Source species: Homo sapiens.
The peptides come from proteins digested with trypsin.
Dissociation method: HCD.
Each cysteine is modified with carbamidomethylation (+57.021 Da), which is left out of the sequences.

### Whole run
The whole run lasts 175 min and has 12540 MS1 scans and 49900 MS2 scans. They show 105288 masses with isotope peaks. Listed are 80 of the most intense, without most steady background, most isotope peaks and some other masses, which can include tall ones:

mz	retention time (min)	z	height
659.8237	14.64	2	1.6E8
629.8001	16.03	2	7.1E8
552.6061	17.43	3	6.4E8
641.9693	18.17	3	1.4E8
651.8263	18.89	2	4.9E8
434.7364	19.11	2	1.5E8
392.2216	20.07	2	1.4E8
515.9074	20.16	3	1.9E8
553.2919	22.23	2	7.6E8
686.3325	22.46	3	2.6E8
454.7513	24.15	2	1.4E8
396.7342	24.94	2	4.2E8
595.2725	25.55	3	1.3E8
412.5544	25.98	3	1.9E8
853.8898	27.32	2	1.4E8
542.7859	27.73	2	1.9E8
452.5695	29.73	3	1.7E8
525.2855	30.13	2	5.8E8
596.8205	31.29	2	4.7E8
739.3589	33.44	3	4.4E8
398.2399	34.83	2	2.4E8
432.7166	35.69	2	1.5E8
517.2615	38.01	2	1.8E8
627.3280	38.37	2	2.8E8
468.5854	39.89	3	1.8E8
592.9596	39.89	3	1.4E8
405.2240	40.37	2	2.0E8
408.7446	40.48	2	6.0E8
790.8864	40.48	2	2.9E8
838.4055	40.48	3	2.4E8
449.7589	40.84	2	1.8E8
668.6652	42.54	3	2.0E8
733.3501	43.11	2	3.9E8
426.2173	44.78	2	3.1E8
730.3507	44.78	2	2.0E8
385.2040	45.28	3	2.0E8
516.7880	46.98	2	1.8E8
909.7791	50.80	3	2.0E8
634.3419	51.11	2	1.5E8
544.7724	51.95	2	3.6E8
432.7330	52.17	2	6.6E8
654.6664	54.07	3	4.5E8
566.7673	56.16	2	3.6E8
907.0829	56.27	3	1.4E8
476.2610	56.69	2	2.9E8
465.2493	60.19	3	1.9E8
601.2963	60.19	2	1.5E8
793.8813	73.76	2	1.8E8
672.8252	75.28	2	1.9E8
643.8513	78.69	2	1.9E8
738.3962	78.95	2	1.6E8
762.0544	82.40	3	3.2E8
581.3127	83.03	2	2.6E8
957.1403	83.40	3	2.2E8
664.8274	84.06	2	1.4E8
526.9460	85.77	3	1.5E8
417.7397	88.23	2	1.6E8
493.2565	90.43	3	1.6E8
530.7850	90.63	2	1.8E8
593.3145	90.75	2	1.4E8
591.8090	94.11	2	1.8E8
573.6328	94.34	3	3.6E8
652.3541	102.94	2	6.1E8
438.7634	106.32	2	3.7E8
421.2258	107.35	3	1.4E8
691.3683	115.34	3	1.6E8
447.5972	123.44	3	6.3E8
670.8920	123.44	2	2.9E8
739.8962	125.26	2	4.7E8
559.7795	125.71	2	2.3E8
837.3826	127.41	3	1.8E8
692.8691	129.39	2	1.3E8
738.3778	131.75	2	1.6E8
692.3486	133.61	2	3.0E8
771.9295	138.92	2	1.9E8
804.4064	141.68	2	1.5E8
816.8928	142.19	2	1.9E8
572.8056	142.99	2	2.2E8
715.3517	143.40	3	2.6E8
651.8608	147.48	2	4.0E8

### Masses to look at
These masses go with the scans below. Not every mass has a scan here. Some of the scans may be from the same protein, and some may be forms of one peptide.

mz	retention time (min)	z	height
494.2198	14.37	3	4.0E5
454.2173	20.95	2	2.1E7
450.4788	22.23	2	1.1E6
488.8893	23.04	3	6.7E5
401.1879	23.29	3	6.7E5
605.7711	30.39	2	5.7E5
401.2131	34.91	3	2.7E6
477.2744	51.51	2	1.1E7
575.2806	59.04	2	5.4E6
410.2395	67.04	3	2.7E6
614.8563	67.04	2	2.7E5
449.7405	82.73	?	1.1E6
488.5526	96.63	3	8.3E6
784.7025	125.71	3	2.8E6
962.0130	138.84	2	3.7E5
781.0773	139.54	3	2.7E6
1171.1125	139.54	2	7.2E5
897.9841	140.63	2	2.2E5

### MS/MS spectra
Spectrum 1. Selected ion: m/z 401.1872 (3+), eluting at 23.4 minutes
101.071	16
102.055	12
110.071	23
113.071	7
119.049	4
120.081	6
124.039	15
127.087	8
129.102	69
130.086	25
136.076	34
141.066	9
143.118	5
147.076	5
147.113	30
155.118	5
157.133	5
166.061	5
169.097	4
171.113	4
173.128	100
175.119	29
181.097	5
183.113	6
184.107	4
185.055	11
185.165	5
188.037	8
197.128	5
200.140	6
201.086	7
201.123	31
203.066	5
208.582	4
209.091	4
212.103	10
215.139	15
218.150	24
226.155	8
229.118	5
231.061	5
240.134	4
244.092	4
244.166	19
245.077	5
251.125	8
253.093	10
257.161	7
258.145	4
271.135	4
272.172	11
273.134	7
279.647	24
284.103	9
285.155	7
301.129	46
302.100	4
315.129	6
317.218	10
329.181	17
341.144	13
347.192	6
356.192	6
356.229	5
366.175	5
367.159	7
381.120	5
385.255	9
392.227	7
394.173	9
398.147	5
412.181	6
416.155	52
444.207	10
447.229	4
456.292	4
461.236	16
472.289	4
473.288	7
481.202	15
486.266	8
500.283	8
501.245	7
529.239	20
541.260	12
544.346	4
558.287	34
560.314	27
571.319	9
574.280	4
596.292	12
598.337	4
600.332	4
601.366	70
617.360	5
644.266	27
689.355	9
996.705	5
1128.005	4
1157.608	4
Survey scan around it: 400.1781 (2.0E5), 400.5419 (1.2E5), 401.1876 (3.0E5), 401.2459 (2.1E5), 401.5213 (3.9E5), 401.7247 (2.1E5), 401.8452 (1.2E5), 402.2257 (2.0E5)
Assignment: YHDLDPNEAK, secure
Source protein: Heat shock 70 kDa protein 12A (HSPA12A, O43301)
Peak identities: {"102.055": "E immonium", "110.071": "H immonium", "129.102": "y1-H2O", "130.086": "y1-NH3", "136.076": "Y immonium", "147.113": "y1", "200.140": "y2-H2O", "201.123": "y2-NH3", "208.582": "b3++", "218.150": "y2", "271.135": "y5-NH3++", "273.134": "a2", "279.647": "y5++", "301.129": "b2", "315.129": "int(NEA)", "329.181": "y3-H2O", "341.144": "int(PNE)", "347.192": "y3", "366.175": "int(HDL)", "398.147": "b3-H2O", "412.181": "int(PNEA)", "416.155": "b3", "444.207": "y4-NH3", "461.236": "y4", "481.202": "int(HDLD)", "501.245": "a4", "529.239": "b4", "541.260": "y5-NH3", "558.287": "y5", "644.266": "b5"}

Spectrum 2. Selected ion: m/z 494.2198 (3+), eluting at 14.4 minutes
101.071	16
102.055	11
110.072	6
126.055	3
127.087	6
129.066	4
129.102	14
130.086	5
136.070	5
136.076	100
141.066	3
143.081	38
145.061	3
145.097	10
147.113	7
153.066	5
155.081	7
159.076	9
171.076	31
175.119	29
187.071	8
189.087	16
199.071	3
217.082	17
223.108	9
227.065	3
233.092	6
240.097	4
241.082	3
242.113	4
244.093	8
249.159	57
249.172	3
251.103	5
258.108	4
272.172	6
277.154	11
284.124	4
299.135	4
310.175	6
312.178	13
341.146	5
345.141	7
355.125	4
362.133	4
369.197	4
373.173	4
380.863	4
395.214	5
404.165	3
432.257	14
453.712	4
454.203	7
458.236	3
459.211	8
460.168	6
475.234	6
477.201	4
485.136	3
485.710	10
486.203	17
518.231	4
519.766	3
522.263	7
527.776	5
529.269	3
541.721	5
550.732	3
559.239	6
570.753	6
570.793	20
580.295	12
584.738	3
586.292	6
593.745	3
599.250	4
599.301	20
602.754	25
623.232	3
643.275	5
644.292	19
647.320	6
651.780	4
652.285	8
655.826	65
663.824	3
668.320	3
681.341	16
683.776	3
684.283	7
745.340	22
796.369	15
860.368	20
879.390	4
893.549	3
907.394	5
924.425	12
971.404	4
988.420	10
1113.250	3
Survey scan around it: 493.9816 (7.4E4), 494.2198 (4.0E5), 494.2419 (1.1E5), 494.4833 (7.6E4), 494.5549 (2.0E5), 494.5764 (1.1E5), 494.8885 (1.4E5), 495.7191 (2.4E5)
Assignment: IYSEQDTGQM[Oxidation]HR, secure
Source protein: Pyruvate carboxylase, mitochondrial (PC, P11498)
Peak identities: {"101.071": "Q immonium", "102.055": "E immonium", "110.072": "H immonium", "136.076": "Y immonium", "175.119": "y1", "249.159": "a2", "277.154": "b2", "312.178": "y2", "345.141": "int(SEQ)", "373.173": "y6++", "395.214": "y3-CH4SO", "459.211": "y3", "460.168": "int(SEQD)", "485.710": "y8-H2O++", "486.203": "y8-NH3++", "559.239": "y9++", "570.753": "y10-CH4SO++", "580.295": "y5-CH4SO", "593.745": "y10-H2O++", "602.754": "y10++", "644.292": "y5", "652.285": "y11-CH4SO++", "681.341": "y6-CH4SO", "684.283": "y11++", "745.340": "y6", "796.369": "y7-CH4SO", "860.368": "y7", "924.425": "y8-CH4SO", "971.404": "y8-NH3", "988.420": "y8"}

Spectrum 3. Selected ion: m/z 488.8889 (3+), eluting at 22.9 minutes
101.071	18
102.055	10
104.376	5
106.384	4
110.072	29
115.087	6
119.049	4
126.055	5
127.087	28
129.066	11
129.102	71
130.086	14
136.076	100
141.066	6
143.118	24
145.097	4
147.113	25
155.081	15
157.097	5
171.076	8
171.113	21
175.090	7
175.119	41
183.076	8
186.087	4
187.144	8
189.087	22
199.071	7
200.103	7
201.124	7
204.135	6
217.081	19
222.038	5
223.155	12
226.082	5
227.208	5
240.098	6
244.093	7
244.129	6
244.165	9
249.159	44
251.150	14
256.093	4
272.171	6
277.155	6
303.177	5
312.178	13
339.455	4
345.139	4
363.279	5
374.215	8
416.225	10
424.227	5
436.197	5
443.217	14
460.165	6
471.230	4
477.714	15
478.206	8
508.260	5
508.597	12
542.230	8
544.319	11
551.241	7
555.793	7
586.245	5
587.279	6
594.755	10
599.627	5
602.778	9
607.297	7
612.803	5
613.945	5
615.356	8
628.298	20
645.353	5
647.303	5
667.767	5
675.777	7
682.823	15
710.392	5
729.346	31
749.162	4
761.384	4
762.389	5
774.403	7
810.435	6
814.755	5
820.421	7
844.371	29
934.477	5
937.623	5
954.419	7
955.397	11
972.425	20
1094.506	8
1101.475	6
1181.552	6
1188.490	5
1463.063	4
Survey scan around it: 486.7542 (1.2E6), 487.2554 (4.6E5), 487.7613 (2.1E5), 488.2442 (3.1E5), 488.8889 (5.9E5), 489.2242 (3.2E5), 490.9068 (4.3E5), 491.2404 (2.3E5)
Compared with scan 2, the neutral mass is about 15.99 Da lighter. Shared peaks include that scan's b2, y1 and y2. Moved by the same mass: scan 2's y3 to 443.217, y5 to 628.298, y6 to 729.346, y7 to 844.371, y8 to 972.425.
Assignment: IYSEQDTGQMHR, secure
Source protein: Pyruvate carboxylase, mitochondrial (PC, P11498)
Peak identities: {"101.071": "Q immonium", "102.055": "E immonium", "110.072": "H immonium", "136.076": "Y immonium", "175.119": "y1", "249.159": "a2", "277.155": "b2", "312.178": "y2", "345.139": "int(SEQ)", "443.217": "y3", "460.165": "int(SEQD)", "477.714": "y8-H2O++", "478.206": "y8-NH3++", "542.230": "y9-H2O++", "551.241": "y9++", "586.245": "y10-NH3++", "594.755": "y10++", "628.298": "y5", "729.346": "y6", "844.371": "y7", "954.419": "y8-H2O", "955.397": "y8-NH3", "972.425": "y8", "1101.475": "y9"}

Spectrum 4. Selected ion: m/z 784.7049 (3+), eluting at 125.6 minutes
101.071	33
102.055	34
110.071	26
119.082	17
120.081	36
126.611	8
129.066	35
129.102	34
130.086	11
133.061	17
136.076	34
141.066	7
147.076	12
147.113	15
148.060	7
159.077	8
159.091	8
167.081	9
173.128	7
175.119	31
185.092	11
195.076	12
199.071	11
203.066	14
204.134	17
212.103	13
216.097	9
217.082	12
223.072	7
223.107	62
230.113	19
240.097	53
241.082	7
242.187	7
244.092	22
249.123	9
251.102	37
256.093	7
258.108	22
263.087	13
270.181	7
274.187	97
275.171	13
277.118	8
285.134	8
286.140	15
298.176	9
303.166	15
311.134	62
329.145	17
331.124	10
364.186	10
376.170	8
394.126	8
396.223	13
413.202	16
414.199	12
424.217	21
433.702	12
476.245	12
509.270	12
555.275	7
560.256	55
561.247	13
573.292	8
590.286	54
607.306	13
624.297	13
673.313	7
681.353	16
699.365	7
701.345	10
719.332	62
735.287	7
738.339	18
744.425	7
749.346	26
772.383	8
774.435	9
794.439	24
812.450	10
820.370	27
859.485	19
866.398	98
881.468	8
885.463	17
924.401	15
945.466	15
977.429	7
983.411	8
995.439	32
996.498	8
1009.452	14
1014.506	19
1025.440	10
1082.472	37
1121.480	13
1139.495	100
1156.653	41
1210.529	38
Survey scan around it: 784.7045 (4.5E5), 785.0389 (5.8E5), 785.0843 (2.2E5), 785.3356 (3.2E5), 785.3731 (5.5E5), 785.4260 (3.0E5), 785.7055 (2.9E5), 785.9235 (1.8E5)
Assignment: EQALKELSDQAGSEFENSDVR, secure
Source protein: Heat shock 70 kDa protein 12A (HSPA12A, O43301)
Peak identities: {"101.071": "Q immonium", "102.055": "a1", "120.081": "F immonium", "129.066": "int(AG)", "175.119": "y1", "199.071": "int(SE-H2O)", "203.066": "int(SD)", "216.097": "int(AGS)", "217.082": "int(SE)", "230.113": "a2", "240.097": "b2-H2O", "241.082": "b2-NH3", "242.187": "int(LK)", "244.092": "int(DQ)", "249.123": "int(EF-CO)", "258.108": "b2", "274.187": "y2", "277.118": "int(EF)", "311.134": "b3-H2O", "329.145": "b3", "331.124": "int(SDQ)", "424.217": "b4-H2O", "433.702": "y7++", "476.245": "y4", "561.247": "y10-H2O++", "590.286": "y5", "607.306": "b11++", "681.353": "b6-H2O", "699.365": "b6", "719.332": "y6", "794.439": "b7-H2O", "812.450": "b7", "866.398": "y7", "881.468": "b8-H2O", "977.429": "y8-H2O", "995.439": "y8", "996.498": "b9-H2O", "1014.506": "b9", "1082.472": "y9", "1121.480": "y10-H2O", "1139.495": "y10", "1210.529": "y11"}

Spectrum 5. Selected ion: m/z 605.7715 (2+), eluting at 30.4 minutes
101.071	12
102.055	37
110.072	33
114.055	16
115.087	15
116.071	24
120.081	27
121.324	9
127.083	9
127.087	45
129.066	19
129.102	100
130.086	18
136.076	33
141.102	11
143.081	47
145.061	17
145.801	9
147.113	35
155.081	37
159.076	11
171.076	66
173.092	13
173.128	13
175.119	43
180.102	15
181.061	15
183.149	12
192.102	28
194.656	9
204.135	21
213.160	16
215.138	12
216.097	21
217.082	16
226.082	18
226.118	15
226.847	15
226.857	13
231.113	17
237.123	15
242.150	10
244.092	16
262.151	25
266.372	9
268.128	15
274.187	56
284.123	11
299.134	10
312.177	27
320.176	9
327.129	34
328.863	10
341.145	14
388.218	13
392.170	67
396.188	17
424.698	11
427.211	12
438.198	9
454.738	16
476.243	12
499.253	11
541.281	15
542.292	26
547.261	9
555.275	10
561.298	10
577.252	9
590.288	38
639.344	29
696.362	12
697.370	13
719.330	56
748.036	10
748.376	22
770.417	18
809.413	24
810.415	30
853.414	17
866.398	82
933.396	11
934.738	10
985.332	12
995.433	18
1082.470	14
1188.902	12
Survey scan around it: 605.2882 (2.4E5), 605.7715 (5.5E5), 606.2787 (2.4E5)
Against scan 4, this peptide measures about 1141.56 Da lighter. The peaks in common include that scan's y1, y2, y4, y5, y6, y7, y8 and y9.
Assignment: AGSEFENSDVR, secure
Source protein: Heat shock 70 kDa protein 12A (HSPA12A, O43301)
Peak identities: {"101.071": "a2", "102.055": "E immonium", "120.081": "F immonium", "129.066": "b2", "175.119": "y1", "216.097": "b3", "274.187": "y2", "327.129": "b4-H2O", "424.698": "y7-H2O++", "476.243": "y4", "590.288": "y5", "719.330": "y6", "866.398": "y7", "995.433": "y8", "1082.470": "y9"}

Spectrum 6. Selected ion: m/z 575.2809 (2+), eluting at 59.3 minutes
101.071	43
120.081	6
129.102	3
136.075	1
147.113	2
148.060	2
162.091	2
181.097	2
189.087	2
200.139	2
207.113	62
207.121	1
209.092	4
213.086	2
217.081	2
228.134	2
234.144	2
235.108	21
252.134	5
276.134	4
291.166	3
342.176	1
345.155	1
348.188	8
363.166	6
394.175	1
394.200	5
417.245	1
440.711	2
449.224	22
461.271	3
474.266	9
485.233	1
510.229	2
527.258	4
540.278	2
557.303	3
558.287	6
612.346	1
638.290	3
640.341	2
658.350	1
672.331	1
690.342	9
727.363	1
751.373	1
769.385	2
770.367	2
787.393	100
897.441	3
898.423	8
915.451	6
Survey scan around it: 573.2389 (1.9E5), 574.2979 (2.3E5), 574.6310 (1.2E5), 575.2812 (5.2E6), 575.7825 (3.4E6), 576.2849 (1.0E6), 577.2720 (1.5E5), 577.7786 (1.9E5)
Assignment: SFQPDTGRIE, secure
Source protein: Pyruvate carboxylase, mitochondrial (PC, P11498)
Peak identities: {"101.071": "Q immonium", "120.081": "F immonium", "148.060": "y1", "189.087": "int(DT-CO)", "207.113": "a2", "213.086": "int(PD)", "217.081": "int(DT)", "235.108": "b2", "276.134": "int(FQ)", "345.155": "b3-H2O", "363.166": "b3", "394.200": "y7++", "417.245": "y3", "449.224": "y8-H2O++", "474.266": "y4", "527.258": "int(PDTGR)", "557.303": "y5-H2O", "558.287": "y5-NH3", "640.341": "int(PDTGRI)", "672.331": "y6-H2O", "690.342": "y6", "769.385": "y7-H2O", "770.367": "y7-NH3", "787.393": "y7", "897.441": "y8-H2O", "898.423": "y8-NH3", "915.451": "y8"}

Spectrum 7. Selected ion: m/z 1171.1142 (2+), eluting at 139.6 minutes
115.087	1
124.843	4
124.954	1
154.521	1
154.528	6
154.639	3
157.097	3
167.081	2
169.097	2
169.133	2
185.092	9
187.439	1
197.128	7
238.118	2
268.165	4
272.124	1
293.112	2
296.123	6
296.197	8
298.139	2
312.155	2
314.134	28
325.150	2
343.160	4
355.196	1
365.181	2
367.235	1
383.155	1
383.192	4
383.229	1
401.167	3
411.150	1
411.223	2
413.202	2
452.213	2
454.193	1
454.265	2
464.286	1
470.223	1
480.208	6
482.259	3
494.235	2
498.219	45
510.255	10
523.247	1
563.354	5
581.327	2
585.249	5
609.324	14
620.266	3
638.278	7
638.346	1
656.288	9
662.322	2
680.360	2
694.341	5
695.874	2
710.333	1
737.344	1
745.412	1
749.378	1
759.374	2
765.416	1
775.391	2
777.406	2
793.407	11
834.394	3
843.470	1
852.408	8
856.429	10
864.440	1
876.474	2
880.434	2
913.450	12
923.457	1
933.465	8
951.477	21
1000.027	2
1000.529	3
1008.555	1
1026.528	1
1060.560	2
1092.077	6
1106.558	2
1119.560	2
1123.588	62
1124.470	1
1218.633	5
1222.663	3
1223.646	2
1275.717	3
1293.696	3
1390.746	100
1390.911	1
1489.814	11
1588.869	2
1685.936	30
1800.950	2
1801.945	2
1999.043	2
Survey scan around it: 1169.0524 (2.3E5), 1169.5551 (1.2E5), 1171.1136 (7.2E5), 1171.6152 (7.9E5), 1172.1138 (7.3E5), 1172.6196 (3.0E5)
Assignment: ASPSPTDPVVPAVPIGPPPAGFRD, secure
Source protein: Pyruvate carboxylase, mitochondrial (PC, P11498)
Peak identities: {"157.097": "int(SP-CO)", "167.081": "int(SP-H2O)", "169.097": "int(PA)", "169.133": "int(PV-CO)", "185.092": "int(SP)", "197.128": "int(PV)", "238.118": "b3-H2O", "268.165": "int(VPA)", "272.124": "int(SPS)", "296.123": "int(PTD-H2O)", "296.197": "int(PVV)", "312.155": "int(DPV)", "314.134": "int(PTD)", "325.150": "b4-H2O", "343.160": "b4", "367.235": "int(VVPA)", "383.192": "int(PSPT)", "401.167": "int(SPTD)", "411.223": "int(DPVV)", "413.202": "int(TDPV)", "464.286": "int(PVVPA)", "494.235": "y4", "498.219": "int(PSPTD)", "510.255": "int(PTDPV)", "523.247": "b6-H2O", "563.354": "int(PVVPAV)", "609.324": "int(PTDPVV)", "638.278": "b7-H2O", "638.346": "y13-H2O++", "656.288": "b7", "662.322": "y6", "695.874": "y14++", "745.412": "y15++", "759.374": "y7", "834.394": "b9-H2O", "843.470": "y17++", "852.408": "b9", "856.429": "y8", "913.450": "y9", "933.465": "b10-H2O", "951.477": "b10", "1000.027": "y20++", "1000.529": "y20++ iso1", "1026.528": "y10", "1092.077": "y22++", "1106.558": "y11-NH3", "1119.560": "b12", "1123.588": "y11", "1218.633": "b13", "1222.663": "y12", "1293.696": "y13", "1390.746": "y14", "1489.814": "y15", "1588.869": "y16", "1685.936": "y17", "1800.950": "y18", "1801.945": "y18 iso1", "1999.043": "y20"}

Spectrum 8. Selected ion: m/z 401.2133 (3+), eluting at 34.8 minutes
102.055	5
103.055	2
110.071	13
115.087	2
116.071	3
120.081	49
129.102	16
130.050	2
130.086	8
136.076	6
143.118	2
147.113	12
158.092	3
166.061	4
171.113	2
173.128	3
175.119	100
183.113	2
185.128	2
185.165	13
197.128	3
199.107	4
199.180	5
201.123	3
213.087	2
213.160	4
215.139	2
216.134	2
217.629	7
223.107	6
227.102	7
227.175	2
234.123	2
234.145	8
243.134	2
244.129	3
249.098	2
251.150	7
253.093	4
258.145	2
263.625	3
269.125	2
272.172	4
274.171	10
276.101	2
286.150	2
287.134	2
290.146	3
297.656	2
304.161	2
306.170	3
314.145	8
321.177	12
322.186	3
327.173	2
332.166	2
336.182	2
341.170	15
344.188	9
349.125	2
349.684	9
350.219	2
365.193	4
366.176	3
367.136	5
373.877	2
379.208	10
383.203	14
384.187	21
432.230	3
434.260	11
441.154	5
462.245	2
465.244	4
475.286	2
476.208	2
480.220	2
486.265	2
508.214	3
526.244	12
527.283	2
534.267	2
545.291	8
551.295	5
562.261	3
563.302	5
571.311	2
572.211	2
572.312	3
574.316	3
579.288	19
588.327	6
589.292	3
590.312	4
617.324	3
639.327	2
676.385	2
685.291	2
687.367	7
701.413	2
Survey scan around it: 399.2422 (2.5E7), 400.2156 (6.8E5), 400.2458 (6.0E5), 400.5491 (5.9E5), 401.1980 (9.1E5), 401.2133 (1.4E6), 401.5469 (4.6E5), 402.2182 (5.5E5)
Assignment: LHQM[Oxidation]IELSSK, secure
Source protein: Heat shock 70 kDa protein 12A (HSPA12A, O43301)
Peak identities: {"102.055": "E immonium", "110.071": "H immonium", "129.102": "y1-H2O", "130.086": "y1-NH3", "147.113": "y1", "216.134": "y2-H2O", "234.145": "y2", "251.150": "b2", "263.625": "b4++", "321.177": "y3", "379.208": "b3", "432.230": "b7-H2O++", "434.260": "y4", "462.245": "b4-CH4SO", "526.244": "b4", "545.291": "y5-H2O", "563.302": "y5", "639.327": "b5", "676.385": "y6"}

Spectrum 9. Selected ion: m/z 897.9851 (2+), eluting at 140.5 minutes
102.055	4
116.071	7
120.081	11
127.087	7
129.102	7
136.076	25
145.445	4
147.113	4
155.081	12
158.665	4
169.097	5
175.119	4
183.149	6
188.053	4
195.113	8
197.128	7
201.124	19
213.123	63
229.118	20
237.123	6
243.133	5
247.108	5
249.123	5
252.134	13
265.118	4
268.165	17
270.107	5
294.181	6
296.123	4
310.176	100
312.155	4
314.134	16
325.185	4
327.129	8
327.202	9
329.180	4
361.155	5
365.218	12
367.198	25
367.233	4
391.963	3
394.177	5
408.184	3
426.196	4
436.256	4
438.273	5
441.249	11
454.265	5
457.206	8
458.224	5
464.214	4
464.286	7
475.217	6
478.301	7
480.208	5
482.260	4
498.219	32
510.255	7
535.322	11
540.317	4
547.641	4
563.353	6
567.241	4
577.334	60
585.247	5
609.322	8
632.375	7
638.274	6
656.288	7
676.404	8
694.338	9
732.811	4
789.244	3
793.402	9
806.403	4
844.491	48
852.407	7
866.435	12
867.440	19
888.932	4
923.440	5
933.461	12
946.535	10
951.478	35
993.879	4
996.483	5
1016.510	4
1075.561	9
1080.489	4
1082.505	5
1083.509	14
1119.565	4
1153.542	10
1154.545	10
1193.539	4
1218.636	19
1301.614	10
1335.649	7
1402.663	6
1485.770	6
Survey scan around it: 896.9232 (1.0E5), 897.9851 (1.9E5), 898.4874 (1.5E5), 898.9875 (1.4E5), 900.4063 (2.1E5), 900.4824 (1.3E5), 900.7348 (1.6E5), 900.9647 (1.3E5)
Relative to scan 7, the neutral mass is about 546.26 Da lighter. Recurring here: scan 7's b7, b9, b10, b12 and b13. Moved by the same mass: that scan's y8 to 310.176 (y3 here), y9 to 367.198 (y4 here), y11 to 577.334 (y6 here), y12 to 676.404 (y7 here), y14 to 844.491 (y9 here).
Assignment: ASPSPTDPVVPAVPIGPPP, secure
Source protein: Pyruvate carboxylase, mitochondrial (PC, P11498)
Peak identities: {"116.071": "y1", "195.113": "y2-H2O", "213.123": "y2", "252.134": "int(GPP)", "268.165": "int(VPA)", "296.123": "int(PTD-H2O)", "310.176": "y3", "312.155": "int(DPV)", "314.134": "int(PTD)", "365.218": "int(PAVP)", "367.198": "y4", "367.233": "int(VVPA)", "464.286": "int(PVVPA)", "478.301": "int(PAVPI)", "498.219": "int(PSPTD)", "510.255": "int(PTDPV)", "535.322": "int(PAVPIG)", "563.353": "int(PVVPAV)", "577.334": "y6", "609.322": "int(PTDPVV)", "638.274": "b7-H2O", "656.288": "b7", "676.404": "y7", "844.491": "y9", "852.407": "b9", "933.461": "b10-H2O", "951.478": "b10", "1119.565": "b12", "1218.636": "b13"}

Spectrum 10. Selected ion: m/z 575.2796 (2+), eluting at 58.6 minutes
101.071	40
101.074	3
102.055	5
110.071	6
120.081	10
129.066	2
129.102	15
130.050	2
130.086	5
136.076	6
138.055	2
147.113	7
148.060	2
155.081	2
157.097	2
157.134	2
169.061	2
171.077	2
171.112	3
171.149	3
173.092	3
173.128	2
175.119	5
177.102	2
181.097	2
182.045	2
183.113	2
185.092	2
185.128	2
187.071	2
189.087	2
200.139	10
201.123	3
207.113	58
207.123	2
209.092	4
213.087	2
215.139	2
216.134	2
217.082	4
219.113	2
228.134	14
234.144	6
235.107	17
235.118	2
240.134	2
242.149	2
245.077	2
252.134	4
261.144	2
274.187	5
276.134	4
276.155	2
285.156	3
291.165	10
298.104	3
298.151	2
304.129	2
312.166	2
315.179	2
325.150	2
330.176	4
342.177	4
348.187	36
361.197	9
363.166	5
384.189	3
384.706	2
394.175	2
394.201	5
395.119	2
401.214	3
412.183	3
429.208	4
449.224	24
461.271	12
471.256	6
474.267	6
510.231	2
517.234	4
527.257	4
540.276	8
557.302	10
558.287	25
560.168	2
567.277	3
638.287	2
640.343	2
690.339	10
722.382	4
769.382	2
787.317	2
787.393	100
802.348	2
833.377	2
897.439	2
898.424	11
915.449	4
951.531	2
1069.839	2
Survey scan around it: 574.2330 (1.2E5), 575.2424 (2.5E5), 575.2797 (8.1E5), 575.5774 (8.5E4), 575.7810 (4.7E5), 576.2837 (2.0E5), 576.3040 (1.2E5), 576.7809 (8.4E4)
Same precursor as scan 6. Recurring here: that scan's b2, b3, y1, y4, y6, y7, y7++ and y8.
Assignment: SFQPDTGRIE, secure
Source protein: Pyruvate carboxylase, mitochondrial (PC, P11498)
Peak identities: {"101.071": "Q immonium", "102.055": "E immonium", "120.081": "F immonium", "130.050": "y1-H2O", "148.060": "y1", "185.092": "int(PD-CO)", "189.087": "int(DT-CO)", "207.113": "a2", "213.087": "int(PD)", "217.082": "int(DT)", "235.107": "b2", "261.144": "y2", "276.134": "int(FQ)", "315.179": "int(TGR)", "363.166": "b3", "394.201": "y7++", "449.224": "y8-H2O++", "474.267": "y4", "527.257": "int(PDTGR)", "557.302": "y5-H2O", "558.287": "y5-NH3", "640.343": "int(PDTGRI)", "690.339": "y6", "769.382": "y7-H2O", "787.393": "y7", "897.439": "y8-H2O", "898.424": "y8-NH3", "915.449": "y8"}

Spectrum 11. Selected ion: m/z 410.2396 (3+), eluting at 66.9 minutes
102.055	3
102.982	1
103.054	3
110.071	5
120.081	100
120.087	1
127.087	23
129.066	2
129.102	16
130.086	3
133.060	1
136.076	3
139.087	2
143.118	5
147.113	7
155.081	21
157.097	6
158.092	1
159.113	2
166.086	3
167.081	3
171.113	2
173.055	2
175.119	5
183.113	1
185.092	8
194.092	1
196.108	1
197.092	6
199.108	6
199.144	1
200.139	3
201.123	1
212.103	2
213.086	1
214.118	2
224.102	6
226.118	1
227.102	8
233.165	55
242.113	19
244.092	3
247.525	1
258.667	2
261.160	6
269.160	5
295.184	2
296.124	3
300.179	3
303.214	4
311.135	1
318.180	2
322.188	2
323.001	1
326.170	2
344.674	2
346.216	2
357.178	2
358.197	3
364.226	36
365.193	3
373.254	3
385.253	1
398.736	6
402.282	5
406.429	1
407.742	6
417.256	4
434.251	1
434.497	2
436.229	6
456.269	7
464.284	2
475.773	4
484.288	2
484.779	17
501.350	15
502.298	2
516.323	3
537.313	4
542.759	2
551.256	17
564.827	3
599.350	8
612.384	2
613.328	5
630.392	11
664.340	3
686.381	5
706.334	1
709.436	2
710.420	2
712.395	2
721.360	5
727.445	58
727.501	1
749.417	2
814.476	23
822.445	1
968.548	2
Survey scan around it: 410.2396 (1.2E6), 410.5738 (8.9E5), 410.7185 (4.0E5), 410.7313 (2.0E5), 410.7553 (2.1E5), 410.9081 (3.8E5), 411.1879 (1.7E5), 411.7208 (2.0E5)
Assignment: FIGPSPEVVRK, secure
Source protein: Pyruvate carboxylase, mitochondrial (PC, P11498)
Peak identities: {"102.055": "E immonium", "120.081": "F immonium", "127.087": "int(GP-CO)", "129.102": "y1-H2O", "130.086": "y1-NH3", "143.118": "int(IG-CO)", "147.113": "y1", "155.081": "int(GP)", "157.097": "int(PS-CO)", "167.081": "int(PS-H2O)", "171.113": "int(IG)", "185.092": "int(PS)", "199.108": "int(PE-CO)", "199.144": "int(VV)", "224.102": "int(GPS-H2O)", "227.102": "int(PE)", "233.165": "a2", "242.113": "int(GPS)", "261.160": "b2", "303.214": "y2", "318.180": "b3", "326.170": "int(PEV)", "364.226": "y6++", "385.253": "y3-NH3", "398.736": "y7-H2O++", "402.282": "y3", "407.742": "y7++", "456.269": "y8++", "475.773": "y9-H2O++", "484.288": "int(EVVR)", "484.779": "y9++", "501.350": "y4", "612.384": "y5-H2O", "630.392": "y5", "709.436": "y6-H2O", "710.420": "y6-NH3", "727.445": "y6", "814.476": "y7", "968.548": "y9"}

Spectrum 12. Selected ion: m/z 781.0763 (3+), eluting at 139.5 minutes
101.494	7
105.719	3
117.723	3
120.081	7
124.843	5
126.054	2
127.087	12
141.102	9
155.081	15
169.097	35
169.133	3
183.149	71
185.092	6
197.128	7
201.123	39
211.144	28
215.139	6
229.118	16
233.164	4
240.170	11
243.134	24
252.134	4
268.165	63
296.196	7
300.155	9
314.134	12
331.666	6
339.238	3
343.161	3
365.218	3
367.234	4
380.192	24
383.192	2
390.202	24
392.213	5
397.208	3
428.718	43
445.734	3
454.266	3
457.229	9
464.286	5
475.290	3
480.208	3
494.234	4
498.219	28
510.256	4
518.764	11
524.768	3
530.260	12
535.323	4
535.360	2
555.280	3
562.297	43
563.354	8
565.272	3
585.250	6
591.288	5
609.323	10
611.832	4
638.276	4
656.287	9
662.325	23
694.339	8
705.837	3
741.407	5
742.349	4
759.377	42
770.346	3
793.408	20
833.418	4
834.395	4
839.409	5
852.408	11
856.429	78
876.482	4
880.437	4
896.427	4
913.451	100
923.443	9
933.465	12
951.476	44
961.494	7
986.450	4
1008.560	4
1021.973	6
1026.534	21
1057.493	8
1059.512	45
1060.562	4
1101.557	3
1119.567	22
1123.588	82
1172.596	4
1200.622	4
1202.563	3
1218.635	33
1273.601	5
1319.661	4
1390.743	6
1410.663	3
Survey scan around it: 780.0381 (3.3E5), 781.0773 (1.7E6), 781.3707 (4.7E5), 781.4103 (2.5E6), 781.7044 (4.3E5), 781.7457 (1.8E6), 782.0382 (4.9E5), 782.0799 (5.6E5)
Same neutral mass as scan 7, in a different charge state and at about the same time. Shared peaks include that scan's y4, y6, y7, y8, y9, y10, y11 and y14.
Assignment: ASPSPTDPVVPAVPIGPPPAGFRD, secure
Source protein: Pyruvate carboxylase, mitochondrial (PC, P11498)
Peak identities: {"120.081": "F immonium", "127.087": "int(GP-CO)", "141.102": "int(PA-CO)", "155.081": "int(GP)", "169.097": "int(PA)", "169.133": "int(PV-CO)", "183.149": "int(PI-CO)", "185.092": "int(SP)", "197.128": "int(PV)", "211.144": "int(PI)", "252.134": "int(GPP)", "268.165": "int(VPA)", "296.196": "int(PVV)", "314.134": "int(PTD)", "331.666": "y6++", "343.161": "b4", "365.218": "int(PAVP)", "367.234": "int(VVPA)", "380.192": "y7++", "383.192": "int(PSPT)", "428.718": "y8++", "457.229": "y9++", "464.286": "int(PVVPA)", "494.234": "y4", "498.219": "int(PSPTD)", "510.256": "int(PTDPV)", "535.323": "int(PAVPIG)", "562.297": "y11++", "563.354": "int(PVVPAV)", "565.272": "y5", "609.323": "int(PTDPVV)", "611.832": "y12++", "638.276": "b7-H2O", "656.287": "b7", "662.325": "y6", "742.349": "y7-NH3", "759.377": "y7", "834.395": "b9-H2O", "839.409": "y8-NH3", "852.408": "b9", "856.429": "y8", "896.427": "y9-NH3", "913.451": "y9", "933.465": "b10-H2O", "951.476": "b10", "1026.534": "y10", "1101.557": "b12-H2O", "1119.567": "b12", "1123.588": "y11", "1200.622": "b13-H2O", "1218.635": "b13", "1390.743": "y14"}

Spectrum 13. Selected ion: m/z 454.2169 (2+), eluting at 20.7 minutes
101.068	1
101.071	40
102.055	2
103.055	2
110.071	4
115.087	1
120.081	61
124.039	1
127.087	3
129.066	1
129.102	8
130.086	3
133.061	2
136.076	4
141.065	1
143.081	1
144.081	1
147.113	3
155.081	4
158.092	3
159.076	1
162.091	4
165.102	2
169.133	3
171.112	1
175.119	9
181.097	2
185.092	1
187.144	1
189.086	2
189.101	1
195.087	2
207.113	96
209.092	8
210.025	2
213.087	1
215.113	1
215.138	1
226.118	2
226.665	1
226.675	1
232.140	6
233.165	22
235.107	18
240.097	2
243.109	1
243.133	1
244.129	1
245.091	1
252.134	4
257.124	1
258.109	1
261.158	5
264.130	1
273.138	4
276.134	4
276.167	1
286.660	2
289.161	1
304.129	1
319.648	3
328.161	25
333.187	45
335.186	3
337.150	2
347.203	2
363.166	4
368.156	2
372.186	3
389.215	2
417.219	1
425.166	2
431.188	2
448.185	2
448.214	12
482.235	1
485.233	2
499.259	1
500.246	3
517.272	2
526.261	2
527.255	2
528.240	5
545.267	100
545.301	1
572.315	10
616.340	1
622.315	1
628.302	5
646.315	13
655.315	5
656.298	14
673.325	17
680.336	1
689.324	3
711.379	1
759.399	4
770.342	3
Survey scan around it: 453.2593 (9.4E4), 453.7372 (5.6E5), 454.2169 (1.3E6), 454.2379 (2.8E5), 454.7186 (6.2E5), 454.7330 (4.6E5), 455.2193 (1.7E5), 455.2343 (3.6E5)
Against scan 10, this peptide measures about 242.13 Da lighter. The peaks in common include scan 10's b2 and b3. Moved by the same mass, divided by the ion's charge: scan 10's y4 to 232.140 (y2 here), y6 to 448.214 (y4 here), y7 to 545.267 (y5 here), y7++ to 273.138 (y5++ here), y8 to 673.325 (y6 here).
Assignment: SFQPDTGR, secure
Source protein: Pyruvate carboxylase, mitochondrial (PC, P11498)
Peak identities: {"101.071": "Q immonium", "120.081": "F immonium", "141.065": "int(TG-H2O)", "158.092": "y1-NH3", "159.076": "int(TG)", "175.119": "y1", "185.092": "int(PD-CO)", "207.113": "a2", "213.087": "int(PD)", "215.113": "y2-NH3", "226.118": "int(QP)", "232.140": "y2", "235.107": "b2", "264.130": "y5-H2O++", "273.138": "y5++", "276.134": "int(FQ)", "328.161": "y6-H2O++", "333.187": "y3", "363.166": "b3", "431.188": "y4-NH3", "448.214": "y4", "527.255": "y5-H2O", "528.240": "y5-NH3", "545.267": "y5", "655.315": "y6-H2O", "656.298": "y6-NH3", "673.325": "y6"}

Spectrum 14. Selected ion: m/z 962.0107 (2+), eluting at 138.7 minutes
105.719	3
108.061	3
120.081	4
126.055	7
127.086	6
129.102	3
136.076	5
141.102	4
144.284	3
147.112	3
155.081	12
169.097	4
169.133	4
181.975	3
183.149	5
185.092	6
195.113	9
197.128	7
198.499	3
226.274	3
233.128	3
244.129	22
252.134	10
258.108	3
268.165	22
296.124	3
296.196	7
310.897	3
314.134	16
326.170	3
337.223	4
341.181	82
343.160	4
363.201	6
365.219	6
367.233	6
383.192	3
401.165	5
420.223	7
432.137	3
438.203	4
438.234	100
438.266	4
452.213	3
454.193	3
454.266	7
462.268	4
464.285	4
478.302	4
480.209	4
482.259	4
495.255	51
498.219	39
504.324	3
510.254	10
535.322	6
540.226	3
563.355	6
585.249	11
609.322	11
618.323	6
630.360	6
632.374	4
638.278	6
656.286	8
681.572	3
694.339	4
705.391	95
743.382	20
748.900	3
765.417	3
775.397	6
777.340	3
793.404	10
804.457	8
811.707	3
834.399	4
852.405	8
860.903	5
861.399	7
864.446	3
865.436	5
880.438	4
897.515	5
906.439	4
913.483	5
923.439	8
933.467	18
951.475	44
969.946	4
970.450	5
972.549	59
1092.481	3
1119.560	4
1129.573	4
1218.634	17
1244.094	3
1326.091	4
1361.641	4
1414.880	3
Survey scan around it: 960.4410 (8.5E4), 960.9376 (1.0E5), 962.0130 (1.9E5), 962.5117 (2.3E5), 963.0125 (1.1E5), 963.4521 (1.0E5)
Relative to scan 9, this peptide measures about 128.05 Da heavier. The peaks in common include scan 9's b7, b9, b10, b12 and b13. Moved by the same mass: scan 9's y1 to 244.129 (y3 here), y2 to 341.181 (y4 here), y3 to 438.234 (y5 here), y4 to 495.255 (y6 here), y6 to 705.391 (y8 here).
Assignment: ASPSPTDPVVPAVPIGPPPAG, secure
Source protein: Pyruvate carboxylase, mitochondrial (PC, P11498)
Peak identities: {"127.086": "int(GP-CO)", "141.102": "int(PA-CO)", "155.081": "int(GP)", "169.097": "int(PA)", "169.133": "int(PV-CO)", "185.092": "int(SP)", "195.113": "int(PP)", "197.128": "int(PV)", "244.129": "y3", "252.134": "int(GPP)", "268.165": "int(VPA)", "296.124": "int(PTD-H2O)", "296.196": "int(PVV)", "314.134": "int(PTD)", "341.181": "y4", "343.160": "b4", "363.201": "int(PPPA)", "365.219": "int(PAVP)", "367.233": "int(VVPA)", "383.192": "int(PSPT)", "401.165": "int(SPTD)", "438.234": "y5", "462.268": "int(PIGPP)", "464.285": "int(PVVPA)", "478.302": "int(PAVPI)", "495.255": "y6", "498.219": "int(PSPTD)", "510.254": "int(PTDPV)", "535.322": "int(PAVPIG)", "563.355": "int(PVVPAV)", "609.322": "int(PTDPVV)", "638.278": "b7-H2O", "656.286": "b7", "705.391": "y8", "804.457": "y9", "834.399": "b9-H2O", "852.405": "b9", "933.467": "b10-H2O", "951.475": "b10", "972.549": "y11", "1119.560": "b12", "1218.634": "b13"}

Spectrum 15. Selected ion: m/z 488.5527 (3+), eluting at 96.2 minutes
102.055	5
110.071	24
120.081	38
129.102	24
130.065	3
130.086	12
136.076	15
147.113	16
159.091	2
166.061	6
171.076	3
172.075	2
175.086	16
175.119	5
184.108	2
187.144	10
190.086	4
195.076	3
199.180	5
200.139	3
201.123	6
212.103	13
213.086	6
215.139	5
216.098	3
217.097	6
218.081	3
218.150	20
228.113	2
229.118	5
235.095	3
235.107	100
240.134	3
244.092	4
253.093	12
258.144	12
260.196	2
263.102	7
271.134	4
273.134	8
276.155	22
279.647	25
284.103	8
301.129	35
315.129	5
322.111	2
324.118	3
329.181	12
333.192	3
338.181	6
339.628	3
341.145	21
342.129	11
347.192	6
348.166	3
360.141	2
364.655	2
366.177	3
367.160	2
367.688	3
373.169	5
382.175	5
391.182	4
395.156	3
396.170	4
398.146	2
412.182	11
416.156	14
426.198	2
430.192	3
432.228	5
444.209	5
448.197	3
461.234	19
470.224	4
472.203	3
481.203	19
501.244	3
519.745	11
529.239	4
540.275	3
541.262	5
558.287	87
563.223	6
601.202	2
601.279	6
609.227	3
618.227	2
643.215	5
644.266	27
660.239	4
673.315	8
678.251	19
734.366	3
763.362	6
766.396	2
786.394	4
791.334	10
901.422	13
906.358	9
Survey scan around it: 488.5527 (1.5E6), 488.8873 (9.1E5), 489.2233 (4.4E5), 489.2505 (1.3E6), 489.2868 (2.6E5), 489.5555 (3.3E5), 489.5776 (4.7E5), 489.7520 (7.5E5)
Against scan 1, the neutral mass is about 262.10 Da heavier. Shared peaks include that scan's y1, y2, y3, y4, y5 and y5++. Moved by the same mass, divided by the ion's charge: scan 1's b2 to 563.223 (b4 here), b3 to 678.251 (b5 here), b3++ to 339.628 (b5++ here), b4 to 791.334 (b6 here), b5 to 906.358 (b7 here).
Assignment: DFYHDLDPNEAK, secure
Source protein: Heat shock 70 kDa protein 12A (HSPA12A, O43301)
Peak identities: {"102.055": "E immonium", "110.071": "H immonium", "120.081": "F immonium", "129.102": "y1-H2O", "130.086": "y1-NH3", "136.076": "Y immonium", "147.113": "y1", "184.108": "int(PN-CO)", "200.139": "y2-H2O", "201.123": "y2-NH3", "212.103": "int(PN)", "213.086": "int(DP)", "216.098": "int(NE-CO)", "218.150": "y2", "229.118": "int(DL)", "235.107": "a2", "244.092": "int(NE)", "253.093": "int(HD)", "263.102": "b2", "271.134": "y5-NH3++", "273.134": "int(YH-CO)", "279.647": "y5++", "301.129": "int(YH)", "315.129": "int(NEA)", "329.181": "y3-H2O", "339.628": "b5++", "341.145": "int(PNE)", "347.192": "y3", "366.177": "int(HDL)", "396.170": "b6++", "412.182": "int(PNEA)", "416.156": "int(YHD)", "444.209": "y4-NH3", "448.197": "int(FYH)", "461.234": "y4", "481.203": "int(HDLD)", "519.745": "y9++", "529.239": "int(YHDL)", "540.275": "y5-H2O", "541.262": "y5-NH3", "558.287": "y5", "563.223": "b4", "601.279": "y10++", "660.239": "b5-H2O", "673.315": "y6", "678.251": "b5", "786.394": "y7", "791.334": "b6", "901.422": "y8", "906.358": "b7"}

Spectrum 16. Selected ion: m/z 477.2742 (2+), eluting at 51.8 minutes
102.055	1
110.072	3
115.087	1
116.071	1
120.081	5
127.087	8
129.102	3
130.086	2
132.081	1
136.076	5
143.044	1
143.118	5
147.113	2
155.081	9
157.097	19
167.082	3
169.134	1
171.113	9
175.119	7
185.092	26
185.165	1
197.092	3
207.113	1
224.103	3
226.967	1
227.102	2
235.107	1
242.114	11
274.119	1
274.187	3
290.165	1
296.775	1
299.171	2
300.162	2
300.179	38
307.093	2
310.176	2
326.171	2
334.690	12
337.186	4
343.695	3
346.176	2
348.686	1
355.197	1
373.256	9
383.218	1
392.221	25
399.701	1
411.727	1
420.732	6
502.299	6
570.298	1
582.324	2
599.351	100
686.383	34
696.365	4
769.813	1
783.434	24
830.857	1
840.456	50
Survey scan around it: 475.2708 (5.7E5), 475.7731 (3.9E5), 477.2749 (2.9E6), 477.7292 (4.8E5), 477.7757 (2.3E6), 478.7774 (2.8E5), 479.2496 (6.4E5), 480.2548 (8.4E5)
Assignment: IGPSPEVVR, secure
Source protein: Pyruvate carboxylase, mitochondrial (PC, P11498)
Peak identities: {"102.055": "E immonium", "127.087": "int(GP-CO)", "143.118": "a2", "155.081": "int(GP)", "157.097": "int(PS-CO)", "167.082": "int(PS-H2O)", "171.113": "b2", "175.119": "y1", "185.092": "int(PS)", "224.103": "int(GPS-H2O)", "227.102": "int(PE)", "242.114": "int(GPS)", "274.187": "y2", "300.179": "y5++", "326.171": "int(PEV)", "334.690": "y6-H2O++", "337.186": "b4-H2O", "343.695": "y6++", "355.197": "b4", "373.256": "y3", "383.218": "y7-H2O++", "392.221": "y7++", "411.727": "y8-H2O++", "420.732": "y8++", "502.299": "y4", "582.324": "y5-NH3", "599.351": "y5", "686.383": "y6", "783.434": "y7", "840.456": "y8"}

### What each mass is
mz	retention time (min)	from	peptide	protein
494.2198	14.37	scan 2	IYSEQDTGQM[Oxidation]HR	PC
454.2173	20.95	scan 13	SFQPDTGR	PC
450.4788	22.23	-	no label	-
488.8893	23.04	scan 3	IYSEQDTGQMHR	PC
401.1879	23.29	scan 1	YHDLDPNEAK	HSPA12A
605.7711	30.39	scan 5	AGSEFENSDVR	HSPA12A
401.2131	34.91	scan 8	LHQM[Oxidation]IELSSK	HSPA12A
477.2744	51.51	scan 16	IGPSPEVVR	PC
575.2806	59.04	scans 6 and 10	SFQPDTGRIE	PC
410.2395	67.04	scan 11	FIGPSPEVVRK	PC
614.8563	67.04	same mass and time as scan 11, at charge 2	FIGPSPEVVRK	PC
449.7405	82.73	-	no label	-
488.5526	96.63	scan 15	DFYHDLDPNEAK	HSPA12A
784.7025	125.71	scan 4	EQALKELSDQAGSEFENSDVR	HSPA12A
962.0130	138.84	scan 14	ASPSPTDPVVPAVPIGPPPAG	PC
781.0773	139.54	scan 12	ASPSPTDPVVPAVPIGPPPAGFRD	PC
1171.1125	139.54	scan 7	ASPSPTDPVVPAVPIGPPPAGFRD	PC
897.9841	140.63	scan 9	ASPSPTDPVVPAVPIGPPP	PC

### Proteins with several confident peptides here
- Scans 1, 4, 5, 8 and 15: 5 peptides of Heat shock 70 kDa protein 12A (HSPA12A, O43301). These scans cover residues 120-131, 178-198 and 251-260 of its 675 residues.
- Scans 2, 3, 6, 7, 9, 10, 11, 12, 13, 14 and 16: 8 peptides of Pyruvate carboxylase, mitochondrial (PC, P11498). These scans cover residues 66-77, 138-148, 386-395 and 520-543 of its 1178 residues.